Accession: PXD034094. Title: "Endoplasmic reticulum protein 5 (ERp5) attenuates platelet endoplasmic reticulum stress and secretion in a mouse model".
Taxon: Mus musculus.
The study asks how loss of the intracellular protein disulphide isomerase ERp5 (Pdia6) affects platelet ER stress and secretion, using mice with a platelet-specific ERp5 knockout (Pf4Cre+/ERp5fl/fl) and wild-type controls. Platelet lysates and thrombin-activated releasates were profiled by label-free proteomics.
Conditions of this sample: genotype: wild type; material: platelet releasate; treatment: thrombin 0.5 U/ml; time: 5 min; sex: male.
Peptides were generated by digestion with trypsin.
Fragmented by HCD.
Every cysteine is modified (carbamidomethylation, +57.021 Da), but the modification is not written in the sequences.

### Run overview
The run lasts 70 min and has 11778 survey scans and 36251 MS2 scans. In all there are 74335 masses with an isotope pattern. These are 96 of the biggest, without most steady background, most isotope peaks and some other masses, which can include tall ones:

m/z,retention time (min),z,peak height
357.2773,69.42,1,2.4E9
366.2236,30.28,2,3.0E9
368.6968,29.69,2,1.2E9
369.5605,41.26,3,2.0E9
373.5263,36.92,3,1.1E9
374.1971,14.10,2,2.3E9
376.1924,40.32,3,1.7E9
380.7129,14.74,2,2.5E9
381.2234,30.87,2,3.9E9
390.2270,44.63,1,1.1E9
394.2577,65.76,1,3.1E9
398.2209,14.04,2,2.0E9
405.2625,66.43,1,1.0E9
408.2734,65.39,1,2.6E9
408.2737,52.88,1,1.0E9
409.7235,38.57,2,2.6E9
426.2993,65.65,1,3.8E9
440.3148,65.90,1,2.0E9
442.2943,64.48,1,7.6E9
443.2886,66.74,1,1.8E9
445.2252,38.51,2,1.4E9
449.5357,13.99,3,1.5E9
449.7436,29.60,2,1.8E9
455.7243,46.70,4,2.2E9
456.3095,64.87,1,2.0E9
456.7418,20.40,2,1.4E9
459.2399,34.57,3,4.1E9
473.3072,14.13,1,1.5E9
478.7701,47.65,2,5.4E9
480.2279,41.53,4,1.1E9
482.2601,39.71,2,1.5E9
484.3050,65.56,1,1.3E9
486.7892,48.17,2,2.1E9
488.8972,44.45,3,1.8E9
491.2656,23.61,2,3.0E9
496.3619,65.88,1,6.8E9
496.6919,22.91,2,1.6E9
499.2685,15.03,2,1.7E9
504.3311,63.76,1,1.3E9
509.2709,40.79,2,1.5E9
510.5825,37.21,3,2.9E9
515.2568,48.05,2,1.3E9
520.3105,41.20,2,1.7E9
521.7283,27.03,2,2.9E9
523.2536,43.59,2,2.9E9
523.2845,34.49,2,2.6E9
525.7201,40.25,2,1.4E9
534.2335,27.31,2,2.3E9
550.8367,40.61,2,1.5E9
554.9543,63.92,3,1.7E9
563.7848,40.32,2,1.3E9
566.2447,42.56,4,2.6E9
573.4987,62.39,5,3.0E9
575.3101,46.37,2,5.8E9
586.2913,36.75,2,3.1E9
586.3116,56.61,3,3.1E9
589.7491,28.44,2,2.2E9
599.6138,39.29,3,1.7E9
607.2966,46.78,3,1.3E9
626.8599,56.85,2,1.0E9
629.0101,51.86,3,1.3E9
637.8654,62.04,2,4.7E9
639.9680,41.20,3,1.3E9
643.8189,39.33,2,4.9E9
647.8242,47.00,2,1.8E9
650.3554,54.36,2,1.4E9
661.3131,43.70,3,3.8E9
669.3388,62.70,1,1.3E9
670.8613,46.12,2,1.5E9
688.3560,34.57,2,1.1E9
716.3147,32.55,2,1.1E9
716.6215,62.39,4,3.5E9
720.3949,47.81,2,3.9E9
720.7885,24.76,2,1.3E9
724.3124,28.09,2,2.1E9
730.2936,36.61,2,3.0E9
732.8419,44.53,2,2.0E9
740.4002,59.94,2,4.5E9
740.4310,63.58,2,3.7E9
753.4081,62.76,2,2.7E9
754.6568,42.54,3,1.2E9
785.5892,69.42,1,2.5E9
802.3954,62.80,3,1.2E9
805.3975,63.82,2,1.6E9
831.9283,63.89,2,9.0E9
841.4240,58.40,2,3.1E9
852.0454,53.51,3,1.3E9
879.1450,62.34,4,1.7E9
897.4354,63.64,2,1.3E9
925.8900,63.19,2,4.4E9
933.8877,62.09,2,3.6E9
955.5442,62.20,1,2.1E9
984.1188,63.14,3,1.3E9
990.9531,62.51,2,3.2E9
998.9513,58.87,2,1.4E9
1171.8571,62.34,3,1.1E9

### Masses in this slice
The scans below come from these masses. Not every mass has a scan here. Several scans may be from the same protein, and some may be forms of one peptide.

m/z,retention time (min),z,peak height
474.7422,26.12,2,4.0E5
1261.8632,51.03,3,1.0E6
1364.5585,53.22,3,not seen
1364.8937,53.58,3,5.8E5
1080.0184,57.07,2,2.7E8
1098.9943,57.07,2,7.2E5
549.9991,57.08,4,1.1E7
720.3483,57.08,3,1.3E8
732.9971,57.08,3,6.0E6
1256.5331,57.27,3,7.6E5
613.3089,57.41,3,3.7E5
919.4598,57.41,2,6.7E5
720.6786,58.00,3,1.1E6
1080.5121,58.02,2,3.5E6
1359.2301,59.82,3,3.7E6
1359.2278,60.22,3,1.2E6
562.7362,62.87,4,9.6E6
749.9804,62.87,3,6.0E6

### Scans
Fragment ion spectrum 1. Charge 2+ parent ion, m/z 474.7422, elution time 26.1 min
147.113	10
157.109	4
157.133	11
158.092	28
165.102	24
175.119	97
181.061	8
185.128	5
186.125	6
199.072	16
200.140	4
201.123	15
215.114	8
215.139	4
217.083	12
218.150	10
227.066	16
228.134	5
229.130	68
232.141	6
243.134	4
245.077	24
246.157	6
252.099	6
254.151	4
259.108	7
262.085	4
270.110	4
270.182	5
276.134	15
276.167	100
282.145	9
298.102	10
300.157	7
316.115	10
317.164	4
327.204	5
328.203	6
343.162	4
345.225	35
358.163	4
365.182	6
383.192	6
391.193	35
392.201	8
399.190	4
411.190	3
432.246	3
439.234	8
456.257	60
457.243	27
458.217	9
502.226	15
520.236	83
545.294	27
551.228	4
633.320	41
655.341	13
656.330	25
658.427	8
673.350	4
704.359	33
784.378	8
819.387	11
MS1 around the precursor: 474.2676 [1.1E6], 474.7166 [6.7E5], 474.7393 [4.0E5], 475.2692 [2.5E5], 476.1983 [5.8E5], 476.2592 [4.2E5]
ID: FQQPTEAK
Est. probability: 0.65
Protein: Serine (or cysteine) peptidase inhibitor, clade A, member 3K (Serpina3k, A0A0R4J0I1), if the peptide is right
Explained peaks:
147.113	10	y1
157.109	4	n/a
157.133	11	n/a
158.092	28	n/a
165.102	24	n/a
175.119	97	n/a
181.061	8	n/a
185.128	5	n/a
186.125	6	n/a
199.072	16	n/a
200.140	4	y2-H2O
201.123	15	y2-NH3
215.114	8	n/a
215.139	4	n/a
217.083	12	n/a
218.150	10	y2
227.066	16	n/a
228.134	5	n/a
229.130	68	n/a
232.141	6	n/a
243.134	4	n/a
245.077	24	n/a
246.157	6	n/a
252.099	6	n/a
254.151	4	n/a
259.108	7	b2-NH3
262.085	4	n/a
270.110	4	n/a
270.182	5	n/a
276.134	15	b2
276.167	100	n/a
282.145	9	n/a
298.102	10	n/a
300.157	7	n/a
316.115	10	n/a
317.164	4	n/a
327.204	5	n/a
328.203	6	n/a
343.162	4	n/a
345.225	35	n/a
358.163	4	n/a
365.182	6	n/a
383.192	6	n/a
391.193	35	n/a
392.201	8	y7-H2O 2+
399.190	4	n/a
411.190	3	n/a
432.246	3	n/a
439.234	8	n/a
456.257	60	n/a
457.243	27	n/a
458.217	9	n/a
502.226	15	n/a
520.236	83	n/a
545.294	27	y5
551.228	4	n/a
633.320	41	n/a
655.341	13	y6-H2O
656.330	25	y6-NH3
658.427	8	n/a
673.350	4	y6
704.359	33	n/a
784.378	8	n/a
819.387	11	n/a

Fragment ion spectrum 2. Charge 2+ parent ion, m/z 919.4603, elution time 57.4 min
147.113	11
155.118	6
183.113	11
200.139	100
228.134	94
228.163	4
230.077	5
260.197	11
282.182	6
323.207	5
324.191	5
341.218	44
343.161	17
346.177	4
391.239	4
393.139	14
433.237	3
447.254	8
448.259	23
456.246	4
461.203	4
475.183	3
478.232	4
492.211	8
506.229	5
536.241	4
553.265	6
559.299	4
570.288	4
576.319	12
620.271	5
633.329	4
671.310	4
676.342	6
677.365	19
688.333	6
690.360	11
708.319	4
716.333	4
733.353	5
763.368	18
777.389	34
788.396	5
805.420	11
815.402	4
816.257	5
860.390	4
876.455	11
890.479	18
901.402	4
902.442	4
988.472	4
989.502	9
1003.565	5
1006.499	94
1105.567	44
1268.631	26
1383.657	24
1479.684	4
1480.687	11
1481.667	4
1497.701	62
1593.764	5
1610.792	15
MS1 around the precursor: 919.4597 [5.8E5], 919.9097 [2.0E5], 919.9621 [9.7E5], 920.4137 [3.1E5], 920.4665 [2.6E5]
ID: NLINDYVSNQTQGMIK
Est. probability: 0.99
Protein: Serine (or cysteine) peptidase inhibitor, clade A, member 3K (Serpina3k, A0A0R4J0I1)
Explained peaks:
147.113	11	y1
155.118	6	n/a
183.113	11	n/a
200.139	100	a2
228.134	94	b2
228.163	4	n/a
230.077	5	int(ND)
260.197	11	y2
282.182	6	n/a
323.207	5	b3-H2O
324.191	5	b3-NH3
341.218	44	b3
343.161	17	int(IND)
346.177	4	n/a
391.239	4	y3
393.139	14	int(NDY)
433.237	3	n/a
447.254	8	n/a
448.259	23	y4
456.246	4	int(LIND)
461.203	4	n/a
475.183	3	n/a
478.232	4	n/a
492.211	8	int(NDYV)
506.229	5	n/a
536.241	4	n/a
553.265	6	b5-NH3
559.299	4	n/a
570.288	4	b5
576.319	12	y5
620.271	5	n/a
633.329	4	n/a
671.310	4	n/a
676.342	6	n/a
677.365	19	y6
688.333	6	n/a
690.360	11	n/a
708.319	4	n/a
716.333	4	n/a
733.353	5	b6
763.368	18	n/a
777.389	34	n/a
788.396	5	y7-NH3
805.420	11	y7
815.402	4	n/a
816.257	5	n/a
860.390	4	n/a
876.455	11	n/a
890.479	18	n/a
901.402	4	n/a
902.442	4	n/a
988.472	4	n/a
989.502	9	n/a
1003.565	5	n/a
1006.499	94	y9
1105.567	44	y10
1268.631	26	y11
1383.657	24	y12
1479.684	4	y13-H2O
1480.687	11	y13-NH3
1481.667	4	n/a
1497.701	62	y13
1593.764	5	y14-NH3
1610.792	15	y14

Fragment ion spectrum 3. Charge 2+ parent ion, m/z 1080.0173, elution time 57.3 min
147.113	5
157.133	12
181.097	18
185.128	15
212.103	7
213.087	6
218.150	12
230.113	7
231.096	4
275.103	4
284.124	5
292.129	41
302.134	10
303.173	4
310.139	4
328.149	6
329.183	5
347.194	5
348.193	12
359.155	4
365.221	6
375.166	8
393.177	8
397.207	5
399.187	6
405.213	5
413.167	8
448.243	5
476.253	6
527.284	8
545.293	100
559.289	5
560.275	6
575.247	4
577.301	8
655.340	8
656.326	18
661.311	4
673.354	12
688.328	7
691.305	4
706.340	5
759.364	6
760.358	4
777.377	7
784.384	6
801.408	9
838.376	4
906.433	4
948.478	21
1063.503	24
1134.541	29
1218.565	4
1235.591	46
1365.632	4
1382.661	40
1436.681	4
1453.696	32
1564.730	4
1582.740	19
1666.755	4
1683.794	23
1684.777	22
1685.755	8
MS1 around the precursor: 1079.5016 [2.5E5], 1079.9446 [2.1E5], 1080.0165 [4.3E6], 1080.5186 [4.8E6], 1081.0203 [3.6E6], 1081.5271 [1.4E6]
ID: ALYQTEAFTADFQQPTEAK
Est. probability: 0.99
Protein: Serine (or cysteine) peptidase inhibitor, clade A, member 3K (Serpina3k, A0A0R4J0I1)
Explained peaks:
147.113	5	y1
157.133	12	a2
181.097	18	n/a
185.128	15	b2
212.103	7	int(QT-H2O)
213.087	6	int(TE-H2O)
218.150	12	y2
230.113	7	int(QT)
231.096	4	int(TE)
275.103	4	n/a
284.124	5	int(TEA-H2O)
292.129	41	int(YQ)
302.134	10	int(TEA)
303.173	4	n/a
310.139	4	int(PTE-H2O)
328.149	6	int(PTE)
329.183	5	y3-H2O
347.194	5	y3
348.193	12	b3
359.155	4	int(QTE)
365.221	6	n/a
375.166	8	int(YQT-H2O)
393.177	8	int(YQT)
397.207	5	n/a
399.187	6	int(PTEA)
405.213	5	int(LYQ)
413.167	8	n/a
448.243	5	y4
476.253	6	b4
527.284	8	y5-H2O
545.293	100	y5
559.289	5	b5-H2O
560.275	6	b5-NH3
575.247	4	n/a
577.301	8	b5
655.340	8	y6-H2O
656.326	18	y6-NH3
661.311	4	n/a
673.354	12	y6
688.328	7	b6-H2O
691.305	4	n/a
706.340	5	b6
759.364	6	b7-H2O
760.358	4	b7-NH3
777.377	7	b7
784.384	6	y7-NH3
801.408	9	y7
838.376	4	n/a
906.433	4	y16 2+
948.478	21	y8
1063.503	24	y9
1134.541	29	y10
1218.565	4	y11-NH3
1235.591	46	y11
1365.632	4	y12-NH3
1382.661	40	y12
1436.681	4	y13-NH3
1453.696	32	y13
1564.730	4	y14-H2O
1582.740	19	y14
1666.755	4	y15-NH3
1683.794	23	y15
1684.777	22	n/a
1685.755	8	n/a

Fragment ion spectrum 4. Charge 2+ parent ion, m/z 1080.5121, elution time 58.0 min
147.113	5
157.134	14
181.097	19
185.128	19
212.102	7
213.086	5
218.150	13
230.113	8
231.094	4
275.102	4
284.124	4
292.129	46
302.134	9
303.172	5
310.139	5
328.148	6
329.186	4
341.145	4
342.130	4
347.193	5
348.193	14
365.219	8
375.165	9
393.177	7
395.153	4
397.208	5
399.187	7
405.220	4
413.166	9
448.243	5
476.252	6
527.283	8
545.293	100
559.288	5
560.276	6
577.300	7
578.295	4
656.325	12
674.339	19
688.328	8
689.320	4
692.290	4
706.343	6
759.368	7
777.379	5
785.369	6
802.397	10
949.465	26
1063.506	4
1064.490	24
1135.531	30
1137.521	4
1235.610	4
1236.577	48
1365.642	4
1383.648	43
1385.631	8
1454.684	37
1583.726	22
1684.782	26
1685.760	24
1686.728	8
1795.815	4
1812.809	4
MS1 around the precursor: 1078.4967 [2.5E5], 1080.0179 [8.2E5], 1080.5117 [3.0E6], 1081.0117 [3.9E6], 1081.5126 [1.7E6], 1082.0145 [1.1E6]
Relative to scan 3, the neutral mass is about 0.99 Da heavier. Recurring here: scan 3's b5, b6, b7, y1, y2, y3, y4 and y5. Moved by the same mass: that scan's y6 to 674.339, y7 to 802.397, y8 to 949.465, y9 to 1064.490, y10 to 1135.531.
ID: ALYQTEAFTADFQQ[Deamidated]PTEAK
Est. probability: 0.99
Protein: Serine (or cysteine) peptidase inhibitor, clade A, member 3K (Serpina3k, A0A0R4J0I1)
Explained peaks:
147.113	5	y1
157.134	14	a2
181.097	19	n/a
185.128	19	b2
212.102	7	int(QT-H2O)
213.086	5	n/a
218.150	13	y2
230.113	8	int(QT)
231.094	4	n/a
275.102	4	n/a
284.124	4	int(TEA-H2O)
292.129	46	int(YQ)
302.134	9	int(TEA)
303.172	5	n/a
310.139	5	int(Q[Deamidated]PT-H2O)
328.148	6	int(Q[Deamidated]PT)
329.186	4	y3-H2O
341.145	4	n/a
342.130	4	n/a
347.193	5	y3
348.193	14	b3
365.219	8	n/a
375.165	9	int(YQT-H2O)
393.177	7	int(YQT)
395.153	4	n/a
397.208	5	n/a
399.187	7	int(PTEA)
405.220	4	n/a
413.166	9	n/a
448.243	5	y4
476.252	6	b4
527.283	8	y5-H2O
545.293	100	y5
559.288	5	b5-H2O
560.276	6	b5-NH3
577.300	7	b5
578.295	4	n/a
656.325	12	y6-H2O
674.339	19	y6
688.328	8	b6-H2O
689.320	4	b6-NH3
692.290	4	n/a
706.343	6	b6
759.368	7	b7-H2O
777.379	5	b7
785.369	6	y7-NH3
802.397	10	y7
949.465	26	y8
1063.506	4	n/a
1064.490	24	y9
1135.531	30	y10
1137.521	4	n/a
1235.610	4	n/a
1236.577	48	y11
1365.642	4	y12-H2O
1383.648	43	y12
1385.631	8	n/a
1454.684	37	y13
1583.726	22	y14
1684.782	26	y15
1685.760	24	n/a
1686.728	8	n/a
1795.815	4	b16-H2O
1812.809	4	n/a

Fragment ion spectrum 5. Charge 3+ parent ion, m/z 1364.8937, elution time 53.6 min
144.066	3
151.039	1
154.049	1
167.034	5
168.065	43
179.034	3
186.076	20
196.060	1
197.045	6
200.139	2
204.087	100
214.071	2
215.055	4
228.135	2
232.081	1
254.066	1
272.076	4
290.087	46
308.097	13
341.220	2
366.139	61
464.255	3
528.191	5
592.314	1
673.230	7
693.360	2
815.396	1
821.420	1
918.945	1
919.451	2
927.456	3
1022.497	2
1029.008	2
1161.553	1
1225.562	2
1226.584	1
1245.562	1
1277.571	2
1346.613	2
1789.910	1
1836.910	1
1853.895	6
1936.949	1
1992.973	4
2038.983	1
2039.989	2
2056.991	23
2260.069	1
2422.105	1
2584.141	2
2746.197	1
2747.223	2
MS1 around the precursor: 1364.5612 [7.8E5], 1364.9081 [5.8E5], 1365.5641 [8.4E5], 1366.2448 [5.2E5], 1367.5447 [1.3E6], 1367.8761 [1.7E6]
ID: NLINDYVSN[Glycan:HexNAc4Hex5NeuGc2]QTQGM[Oxidation]IK as its M+2 isotope
Est. probability: 0.90
Protein: Serine (or cysteine) peptidase inhibitor, clade A, member 3K (Serpina3k, A0A0R4J0I1)
Explained peaks:
144.066	3	HexNAc fragment
151.039	1	n/a
154.049	1	n/a
167.034	5	n/a
168.065	43	HexNAc-2H2O
179.034	3	n/a
186.076	20	HexNAc-H2O
196.060	1	n/a
197.045	6	n/a
200.139	2	a2
204.087	100	HexNAc
214.071	2	n/a
215.055	4	n/a
228.135	2	b2
232.081	1	n/a
254.066	1	n/a
272.076	4	n/a
290.087	46	NeuGc-H2O
308.097	13	NeuGc
341.220	2	b3
366.139	61	HexHexNAc
464.255	3	y4
528.191	5	Hex2HexNAc
592.314	1	y5
673.230	7	n/a
693.360	2	y6
815.396	1	b7-NH3
821.420	1	y7
918.945	1	n/a
919.451	2	b8
927.456	3	Y0 2+
1022.497	2	y9
1029.008	2	Y1 2+
1161.553	1	b10
1225.562	2	n/a
1226.584	1	n/a
1245.562	1	n/a
1277.571	2	n/a
1346.613	2	n/a
1789.910	1	n/a
1836.910	1	n/a
1853.895	6	Y0
1936.949	1	n/a
1992.973	4	n/a
2038.983	1	n/a
2039.989	2	n/a
2056.991	23	Y1
2260.069	1	Y2
2422.105	1	Y3
2584.141	2	n/a
2746.197	1	n/a
2747.223	2	n/a

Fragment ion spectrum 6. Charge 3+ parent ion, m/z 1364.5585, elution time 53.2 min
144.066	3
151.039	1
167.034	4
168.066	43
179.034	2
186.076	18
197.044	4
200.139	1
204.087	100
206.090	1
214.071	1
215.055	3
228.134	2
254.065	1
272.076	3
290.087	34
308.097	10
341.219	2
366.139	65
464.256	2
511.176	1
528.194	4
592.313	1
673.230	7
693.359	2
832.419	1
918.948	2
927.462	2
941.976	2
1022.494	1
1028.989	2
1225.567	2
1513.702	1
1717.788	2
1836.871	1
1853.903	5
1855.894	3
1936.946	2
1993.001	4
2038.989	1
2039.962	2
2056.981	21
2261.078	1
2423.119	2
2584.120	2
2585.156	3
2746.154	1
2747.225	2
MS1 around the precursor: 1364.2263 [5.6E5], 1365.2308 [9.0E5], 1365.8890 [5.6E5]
ID: NLINDYVSN[Glycan:HexNAc4Hex5NeuGc2]QTQGM[Oxidation]IK as its M+1 isotope
Est. probability: 0.90
Protein: Serine (or cysteine) peptidase inhibitor, clade A, member 3K (Serpina3k, A0A0R4J0I1)
Explained peaks:
144.066	3	HexNAc fragment
151.039	1	n/a
167.034	4	n/a
168.066	43	HexNAc-2H2O
179.034	2	n/a
186.076	18	HexNAc-H2O
197.044	4	n/a
200.139	1	a2
204.087	100	HexNAc
206.090	1	n/a
214.071	1	n/a
215.055	3	n/a
228.134	2	b2
254.065	1	n/a
272.076	3	n/a
290.087	34	NeuGc-H2O
308.097	10	NeuGc
341.219	2	b3
366.139	65	HexHexNAc
464.256	2	y4
511.176	1	n/a
528.194	4	Hex2HexNAc
592.313	1	y5
673.230	7	n/a
693.359	2	y6
832.419	1	b7
918.948	2	n/a
927.462	2	Y0 2+
941.976	2	n/a
1022.494	1	y9
1028.989	2	Y1 2+
1225.567	2	n/a
1513.702	1	y13
1717.788	2	n/a
1836.871	1	n/a
1853.903	5	Y0
1855.894	3	n/a
1936.946	2	n/a
1993.001	4	n/a
2038.989	1	n/a
2039.962	2	n/a
2056.981	21	Y1
2261.078	1	n/a
2423.119	2	n/a
2584.120	2	n/a
2585.156	3	n/a
2746.154	1	n/a
2747.225	2	n/a

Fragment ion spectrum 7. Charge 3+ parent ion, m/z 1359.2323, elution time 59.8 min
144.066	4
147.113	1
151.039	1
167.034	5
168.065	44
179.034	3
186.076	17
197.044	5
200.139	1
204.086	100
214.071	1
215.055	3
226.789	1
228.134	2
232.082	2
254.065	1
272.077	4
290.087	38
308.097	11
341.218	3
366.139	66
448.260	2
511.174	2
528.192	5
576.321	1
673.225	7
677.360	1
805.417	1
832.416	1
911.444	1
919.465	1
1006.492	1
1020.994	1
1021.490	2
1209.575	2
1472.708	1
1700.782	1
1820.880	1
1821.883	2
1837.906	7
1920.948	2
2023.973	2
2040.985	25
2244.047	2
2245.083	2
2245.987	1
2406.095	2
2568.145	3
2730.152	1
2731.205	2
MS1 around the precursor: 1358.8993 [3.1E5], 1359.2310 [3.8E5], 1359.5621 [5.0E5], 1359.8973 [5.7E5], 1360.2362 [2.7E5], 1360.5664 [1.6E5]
ID: NLINDYVSN[Glycan:HexNAc4Hex5NeuGc2]QTQGMIK as its M+1 isotope
Est. probability: 0.90
Protein: Serine (or cysteine) peptidase inhibitor, clade A, member 3K (Serpina3k, A0A0R4J0I1)
Explained peaks:
144.066	4	HexNAc fragment
147.113	1	y1
151.039	1	n/a
167.034	5	n/a
168.065	44	HexNAc-2H2O
179.034	3	n/a
186.076	17	HexNAc-H2O
197.044	5	n/a
200.139	1	a2
204.086	100	HexNAc
214.071	1	n/a
215.055	3	n/a
226.789	1	n/a
228.134	2	b2
232.082	2	n/a
254.065	1	n/a
272.077	4	n/a
290.087	38	NeuGc-H2O
308.097	11	NeuGc
341.218	3	b3
366.139	66	HexHexNAc
448.260	2	y4
511.174	2	n/a
528.192	5	Hex2HexNAc
576.321	1	y5
673.225	7	n/a
677.360	1	y6
805.417	1	y7
832.416	1	b7
911.444	1	n/a
919.465	1	b8
1006.492	1	y9
1020.994	1	Y1 2+
1021.490	2	Y1 2+ 13C
1209.575	2	n/a
1472.708	1	n/a
1700.782	1	n/a
1820.880	1	n/a
1821.883	2	n/a
1837.906	7	Y0
1920.948	2	n/a
2023.973	2	n/a
2040.985	25	Y1
2244.047	2	Y2
2245.083	2	n/a
2245.987	1	n/a
2406.095	2	Y3
2568.145	3	Y4
2730.152	1	n/a
2731.205	2	n/a

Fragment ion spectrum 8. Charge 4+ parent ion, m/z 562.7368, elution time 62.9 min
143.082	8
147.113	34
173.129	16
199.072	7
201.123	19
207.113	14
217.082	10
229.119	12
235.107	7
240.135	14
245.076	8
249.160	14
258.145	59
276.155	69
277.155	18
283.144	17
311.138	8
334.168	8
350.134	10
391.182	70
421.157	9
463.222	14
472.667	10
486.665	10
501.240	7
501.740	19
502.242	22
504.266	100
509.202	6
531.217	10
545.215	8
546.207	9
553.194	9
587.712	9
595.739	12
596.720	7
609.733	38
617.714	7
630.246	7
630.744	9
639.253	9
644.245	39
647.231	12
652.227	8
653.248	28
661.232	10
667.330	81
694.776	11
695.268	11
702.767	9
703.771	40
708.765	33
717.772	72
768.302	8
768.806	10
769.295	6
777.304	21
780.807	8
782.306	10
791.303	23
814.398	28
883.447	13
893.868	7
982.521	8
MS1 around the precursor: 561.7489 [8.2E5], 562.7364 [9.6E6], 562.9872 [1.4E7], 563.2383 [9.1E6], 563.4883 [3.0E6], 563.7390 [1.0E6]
ID: ISFDPQDTFESEFYLDEK + a calcium ion in place of two protons (+37.947 Da) (site open)
Est. probability: 0.90
Protein: Serine (or cysteine) peptidase inhibitor, clade A, member 3K (Serpina3k, A0A0R4J0I1) (or a close relative)
Explained peaks:
143.082	8	n/a
147.113	34	y1
173.129	16	a2
199.072	7	int(ES-H2O)
201.123	19	b2
207.113	14	int(SF-CO)
217.082	10	int(ES)
229.119	12	int(LD)
235.107	7	int(SF)
240.135	14	n/a
245.076	8	int(DE)
249.160	14	int(YL-CO)
258.145	59	y2-H2O
276.155	69	y2
277.155	18	int(YL)
283.144	17	int(FY-CO)
311.138	8	int(FY)
334.168	8	y5 2+
350.134	10	int(SFD)
391.182	70	y3
421.157	9	n/a
463.222	14	b4
472.667	10	n/a
486.665	10	n/a
501.240	7	n/a
501.740	19	n/a
502.242	22	n/a
504.266	100	y4
509.202	6	n/a
531.217	10	n/a
545.215	8	n/a
546.207	9	n/a
553.194	9	n/a
587.712	9	n/a
595.739	12	n/a
596.720	7	n/a
609.733	38	n/a
617.714	7	n/a
630.246	7	n/a
630.744	9	n/a
639.253	9	n/a
644.245	39	n/a
647.231	12	n/a
652.227	8	n/a
653.248	28	n/a
661.232	10	n/a
667.330	81	y5
694.776	11	n/a
695.268	11	n/a
702.767	9	n/a
703.771	40	n/a
708.765	33	n/a
717.772	72	n/a
768.302	8	n/a
768.806	10	n/a
769.295	6	n/a
777.304	21	n/a
780.807	8	y12 2+
782.306	10	n/a
791.303	23	n/a
814.398	28	y6
883.447	13	n/a
893.868	7	n/a
982.521	8	n/a

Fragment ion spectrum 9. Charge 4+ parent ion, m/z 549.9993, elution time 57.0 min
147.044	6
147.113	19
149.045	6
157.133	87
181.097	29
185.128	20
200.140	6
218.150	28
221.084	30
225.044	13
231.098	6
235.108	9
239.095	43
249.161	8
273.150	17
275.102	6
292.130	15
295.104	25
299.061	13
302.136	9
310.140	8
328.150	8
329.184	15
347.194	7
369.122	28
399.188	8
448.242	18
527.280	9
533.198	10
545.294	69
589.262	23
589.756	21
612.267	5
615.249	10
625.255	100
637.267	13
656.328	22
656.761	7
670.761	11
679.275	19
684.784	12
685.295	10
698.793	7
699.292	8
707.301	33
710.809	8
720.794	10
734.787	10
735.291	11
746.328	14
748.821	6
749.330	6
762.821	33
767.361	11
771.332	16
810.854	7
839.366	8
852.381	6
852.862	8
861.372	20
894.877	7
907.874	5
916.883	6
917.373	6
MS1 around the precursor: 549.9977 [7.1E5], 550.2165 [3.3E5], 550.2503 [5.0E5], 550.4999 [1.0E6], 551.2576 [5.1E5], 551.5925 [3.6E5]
Relative to scan 3, this peptide measures about 37.95 Da heavier. Shared peaks include scan 3's b2, y1, y2, y3, y4 and y5.
ID: ALYQTEAFTADFQQPTEAK and a calcium ion in place of two protons (+37.947 Da), position not fixed by the fragments
Est. probability: 0.90
Protein: Serine (or cysteine) peptidase inhibitor, clade A, member 3K (Serpina3k, A0A0R4J0I1)
Explained peaks:
147.044	6	n/a
147.113	19	y1
149.045	6	n/a
157.133	87	a2
181.097	29	n/a
185.128	20	b2
200.140	6	y2-H2O
218.150	28	y2
221.084	30	n/a
225.044	13	n/a
231.098	6	n/a
235.108	9	n/a
239.095	43	n/a
249.161	8	n/a
273.150	17	y5 2+
275.102	6	n/a
292.130	15	n/a
295.104	25	n/a
299.061	13	n/a
302.136	9	int(TEA)
310.140	8	int(PTE-H2O)
328.150	8	int(PTE)
329.184	15	y3-H2O
347.194	7	y3
369.122	28	n/a
399.188	8	int(PTEA)
448.242	18	y4
527.280	9	y5-H2O
533.198	10	n/a
545.294	69	y5
589.262	23	n/a
589.756	21	n/a
612.267	5	n/a
615.249	10	n/a
625.255	100	n/a
637.267	13	y11 2+
656.328	22	y6-NH3
656.761	7	n/a
670.761	11	n/a
679.275	19	n/a
684.784	12	n/a
685.295	10	n/a
698.793	7	n/a
699.292	8	n/a
707.301	33	n/a
710.809	8	y12 2+
720.794	10	n/a
734.787	10	n/a
735.291	11	n/a
746.328	14	y13 2+
748.821	6	n/a
749.330	6	n/a
762.821	33	n/a
767.361	11	n/a
771.332	16	n/a
810.854	7	y14 2+
839.366	8	n/a
852.381	6	n/a
852.862	8	y15-NH3 2+
861.372	20	y15 2+
894.877	7	n/a
907.874	5	n/a
916.883	6	y16-NH3 2+
917.373	6	n/a

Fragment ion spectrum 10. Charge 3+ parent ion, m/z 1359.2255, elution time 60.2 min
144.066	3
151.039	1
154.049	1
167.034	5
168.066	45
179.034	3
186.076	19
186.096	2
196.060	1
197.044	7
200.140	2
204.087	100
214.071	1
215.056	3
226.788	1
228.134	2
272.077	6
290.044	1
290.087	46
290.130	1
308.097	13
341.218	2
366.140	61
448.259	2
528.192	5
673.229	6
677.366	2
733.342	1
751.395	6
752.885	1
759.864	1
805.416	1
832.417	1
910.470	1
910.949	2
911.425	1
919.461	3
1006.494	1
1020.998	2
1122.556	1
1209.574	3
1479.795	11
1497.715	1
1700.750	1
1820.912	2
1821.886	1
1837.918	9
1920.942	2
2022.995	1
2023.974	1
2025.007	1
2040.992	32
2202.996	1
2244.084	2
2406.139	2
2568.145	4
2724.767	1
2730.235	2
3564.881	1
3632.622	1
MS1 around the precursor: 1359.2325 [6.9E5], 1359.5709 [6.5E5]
ID: NLINDYVSN[Glycan:HexNAc4Hex5NeuGc2]QTQGMIK as its M+1 isotope
Est. probability: 0.90
Protein: Serine (or cysteine) peptidase inhibitor, clade A, member 3K (Serpina3k, A0A0R4J0I1)
Explained peaks:
144.066	3	HexNAc fragment
151.039	1	n/a
154.049	1	n/a
167.034	5	n/a
168.066	45	HexNAc-2H2O
179.034	3	n/a
186.076	19	HexNAc-H2O
186.096	2	n/a
196.060	1	n/a
197.044	7	n/a
200.140	2	a2
204.087	100	HexNAc
214.071	1	n/a
215.056	3	n/a
226.788	1	n/a
228.134	2	b2
272.077	6	n/a
290.044	1	n/a
290.087	46	NeuGc-H2O
290.130	1	n/a
308.097	13	NeuGc
341.218	2	b3
366.140	61	HexHexNAc
448.259	2	y4
528.192	5	Hex2HexNAc
673.229	6	n/a
677.366	2	y6
733.342	1	b6
751.395	6	n/a
752.885	1	n/a
759.864	1	n/a
805.416	1	y7
832.417	1	b7
910.470	1	n/a
910.949	2	n/a
911.425	1	n/a
919.461	3	b8
1006.494	1	y9
1020.998	2	Y1 2+
1122.556	1	Y2 2+
1209.574	3	n/a
1479.795	11	n/a
1497.715	1	y13
1700.750	1	n/a
1820.912	2	n/a
1821.886	1	n/a
1837.918	9	Y0
1920.942	2	n/a
2022.995	1	n/a
2023.974	1	n/a
2025.007	1	n/a
2040.992	32	Y1
2202.996	1	n/a
2244.084	2	Y2
2406.139	2	Y3
2568.145	4	Y4
2724.767	1	n/a
2730.235	2	Y5
3564.881	1	n/a
3632.622	1	n/a

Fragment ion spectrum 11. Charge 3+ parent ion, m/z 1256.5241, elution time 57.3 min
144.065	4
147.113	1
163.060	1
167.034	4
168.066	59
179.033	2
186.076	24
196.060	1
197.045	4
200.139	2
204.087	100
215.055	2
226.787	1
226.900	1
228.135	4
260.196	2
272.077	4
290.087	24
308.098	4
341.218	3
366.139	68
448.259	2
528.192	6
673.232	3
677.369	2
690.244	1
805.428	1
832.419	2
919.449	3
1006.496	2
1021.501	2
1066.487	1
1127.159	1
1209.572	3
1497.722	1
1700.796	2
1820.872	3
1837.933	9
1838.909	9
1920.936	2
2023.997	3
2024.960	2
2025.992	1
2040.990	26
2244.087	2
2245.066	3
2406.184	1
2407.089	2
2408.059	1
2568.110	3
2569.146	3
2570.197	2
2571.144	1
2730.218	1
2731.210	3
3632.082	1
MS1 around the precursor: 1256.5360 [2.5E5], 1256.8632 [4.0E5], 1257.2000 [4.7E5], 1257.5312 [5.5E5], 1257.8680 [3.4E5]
ID: NLINDYVSN[Glycan:HexNAc4Hex5NeuGc1]QTQGMIK
Est. probability: 0.90
Protein: Serine (or cysteine) peptidase inhibitor, clade A, member 3K (Serpina3k, A0A0R4J0I1)
Explained peaks:
144.065	4	HexNAc fragment
147.113	1	y1
163.060	1	n/a
167.034	4	n/a
168.066	59	HexNAc-2H2O
179.033	2	n/a
186.076	24	HexNAc-H2O
196.060	1	n/a
197.045	4	n/a
200.139	2	a2
204.087	100	HexNAc
215.055	2	n/a
226.787	1	n/a
226.900	1	n/a
228.135	4	b2
260.196	2	y2
272.077	4	n/a
290.087	24	NeuGc-H2O
308.098	4	NeuGc
341.218	3	b3
366.139	68	HexHexNAc
448.259	2	y4
528.192	6	Hex2HexNAc
673.232	3	n/a
677.369	2	y6
690.244	1	n/a
805.428	1	y7
832.419	2	b7
919.449	3	b8
1006.496	2	y9
1021.501	2	n/a
1066.487	1	n/a
1127.159	1	n/a
1209.572	3	n/a
1497.722	1	y13
1700.796	2	n/a
1820.872	3	n/a
1837.933	9	Y0
1838.909	9	n/a
1920.936	2	n/a
2023.997	3	n/a
2024.960	2	n/a
2025.992	1	n/a
2040.990	26	Y1
2244.087	2	Y2
2245.066	3	n/a
2406.184	1	n/a
2407.089	2	n/a
2408.059	1	n/a
2568.110	3	n/a
2569.146	3	n/a
2570.197	2	n/a
2571.144	1	n/a
2730.218	1	Y5
2731.210	3	Y5 13C
3632.082	1	n/a

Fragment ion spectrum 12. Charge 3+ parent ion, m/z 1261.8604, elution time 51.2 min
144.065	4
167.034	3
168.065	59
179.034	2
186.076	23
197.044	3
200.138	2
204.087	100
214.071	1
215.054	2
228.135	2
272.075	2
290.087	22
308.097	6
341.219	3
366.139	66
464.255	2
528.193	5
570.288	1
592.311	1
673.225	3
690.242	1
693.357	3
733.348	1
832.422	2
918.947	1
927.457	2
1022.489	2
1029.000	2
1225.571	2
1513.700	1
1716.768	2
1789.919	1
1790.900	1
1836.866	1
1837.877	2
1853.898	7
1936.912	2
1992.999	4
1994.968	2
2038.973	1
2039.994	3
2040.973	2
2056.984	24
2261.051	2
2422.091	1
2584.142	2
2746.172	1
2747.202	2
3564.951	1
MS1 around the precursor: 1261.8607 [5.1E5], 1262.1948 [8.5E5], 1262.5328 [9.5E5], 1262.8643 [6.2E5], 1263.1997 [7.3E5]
ID: NLINDYVSN[Glycan:HexNAc4Hex5NeuGc1]QTQGM[Oxidation]IK
Est. probability: 0.90
Protein: Serine (or cysteine) peptidase inhibitor, clade A, member 3K (Serpina3k, A0A0R4J0I1)
Explained peaks:
144.065	4	HexNAc fragment
167.034	3	n/a
168.065	59	HexNAc-2H2O
179.034	2	n/a
186.076	23	HexNAc-H2O
197.044	3	n/a
200.138	2	a2
204.087	100	HexNAc
214.071	1	n/a
215.054	2	n/a
228.135	2	b2
272.075	2	n/a
290.087	22	NeuGc-H2O
308.097	6	NeuGc
341.219	3	b3
366.139	66	HexHexNAc
464.255	2	y4
528.193	5	Hex2HexNAc
570.288	1	b5
592.311	1	y5
673.225	3	n/a
690.242	1	n/a
693.357	3	y6
733.348	1	b6
832.422	2	b7
918.947	1	n/a
927.457	2	Y0 2+
1022.489	2	y9
1029.000	2	Y1 2+
1225.571	2	n/a
1513.700	1	y13
1716.768	2	n/a
1789.919	1	n/a
1790.900	1	n/a
1836.866	1	n/a
1837.877	2	n/a
1853.898	7	Y0
1936.912	2	n/a
1992.999	4	n/a
1994.968	2	n/a
2038.973	1	n/a
2039.994	3	n/a
2040.973	2	n/a
2056.984	24	Y1
2261.051	2	n/a
2422.091	1	Y3
2584.142	2	Y4
2746.172	1	n/a
2747.202	2	n/a
3564.951	1	n/a

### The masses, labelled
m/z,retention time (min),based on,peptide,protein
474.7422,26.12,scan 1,FQQPTEAK (uncertain),"Serpina3k, if the peptide is right"
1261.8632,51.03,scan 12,NLINDYVSN[Glycan:HexNAc4Hex5NeuGc1]QTQGM[Oxidation]IK,Serpina3k
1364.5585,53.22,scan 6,NLINDYVSN[Glycan:HexNAc4Hex5NeuGc2]QTQGM[Oxidation]IK as its M+1 isotope,Serpina3k
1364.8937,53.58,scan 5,NLINDYVSN[Glycan:HexNAc4Hex5NeuGc2]QTQGM[Oxidation]IK as its M+2 isotope,Serpina3k
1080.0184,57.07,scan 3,ALYQTEAFTADFQQPTEAK,Serpina3k
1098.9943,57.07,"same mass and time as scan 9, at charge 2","ALYQTEAFTADFQQPTEAK, carrying a calcium ion in place of two protons (+37.947 Da) at an undetermined site",Serpina3k
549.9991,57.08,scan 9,ALYQTEAFTADFQQPTEAK + a calcium ion in place of two protons (+37.947 Da) (site open),Serpina3k
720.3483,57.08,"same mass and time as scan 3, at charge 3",ALYQTEAFTADFQQPTEAK,Serpina3k
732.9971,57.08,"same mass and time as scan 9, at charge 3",ALYQTEAFTADFQQPTEAK with a calcium ion in place of two protons (+37.947 Da) (unlocalised),Serpina3k
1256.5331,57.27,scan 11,NLINDYVSN[Glycan:HexNAc4Hex5NeuGc1]QTQGMIK,Serpina3k
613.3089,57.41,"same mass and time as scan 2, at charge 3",NLINDYVSNQTQGMIK,Serpina3k
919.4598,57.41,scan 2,NLINDYVSNQTQGMIK,Serpina3k
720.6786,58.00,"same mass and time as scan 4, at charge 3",ALYQTEAFTADFQQ[Deamidated]PTEAK,Serpina3k
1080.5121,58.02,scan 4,ALYQTEAFTADFQQ[Deamidated]PTEAK,Serpina3k
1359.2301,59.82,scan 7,NLINDYVSN[Glycan:HexNAc4Hex5NeuGc2]QTQGMIK as its M+1 isotope,Serpina3k
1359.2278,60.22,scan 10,NLINDYVSN[Glycan:HexNAc4Hex5NeuGc2]QTQGMIK as its M+1 isotope,Serpina3k
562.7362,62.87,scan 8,"ISFDPQDTFESEFYLDEK plus a calcium ion in place of two protons (+37.947 Da), site not determined",Serpina3k (or a close relative)
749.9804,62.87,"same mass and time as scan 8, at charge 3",ISFDPQDTFESEFYLDEK + a calcium ion in place of two protons (+37.947 Da) (site open),Serpina3k (or a close relative)

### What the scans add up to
- Scans 2, 3, 4, 5, 6, 7, 8, 9, 10, 11 and 12: 3 peptides of Serine (or cysteine) peptidase inhibitor, clade A, member 3K (Serpina3k, A0A0R4J0I1). These scans cover residues 158-192 and 218-235 of its 418 residues. 1 of the peptides could also come from a close relative. Scan 1 may belong here too.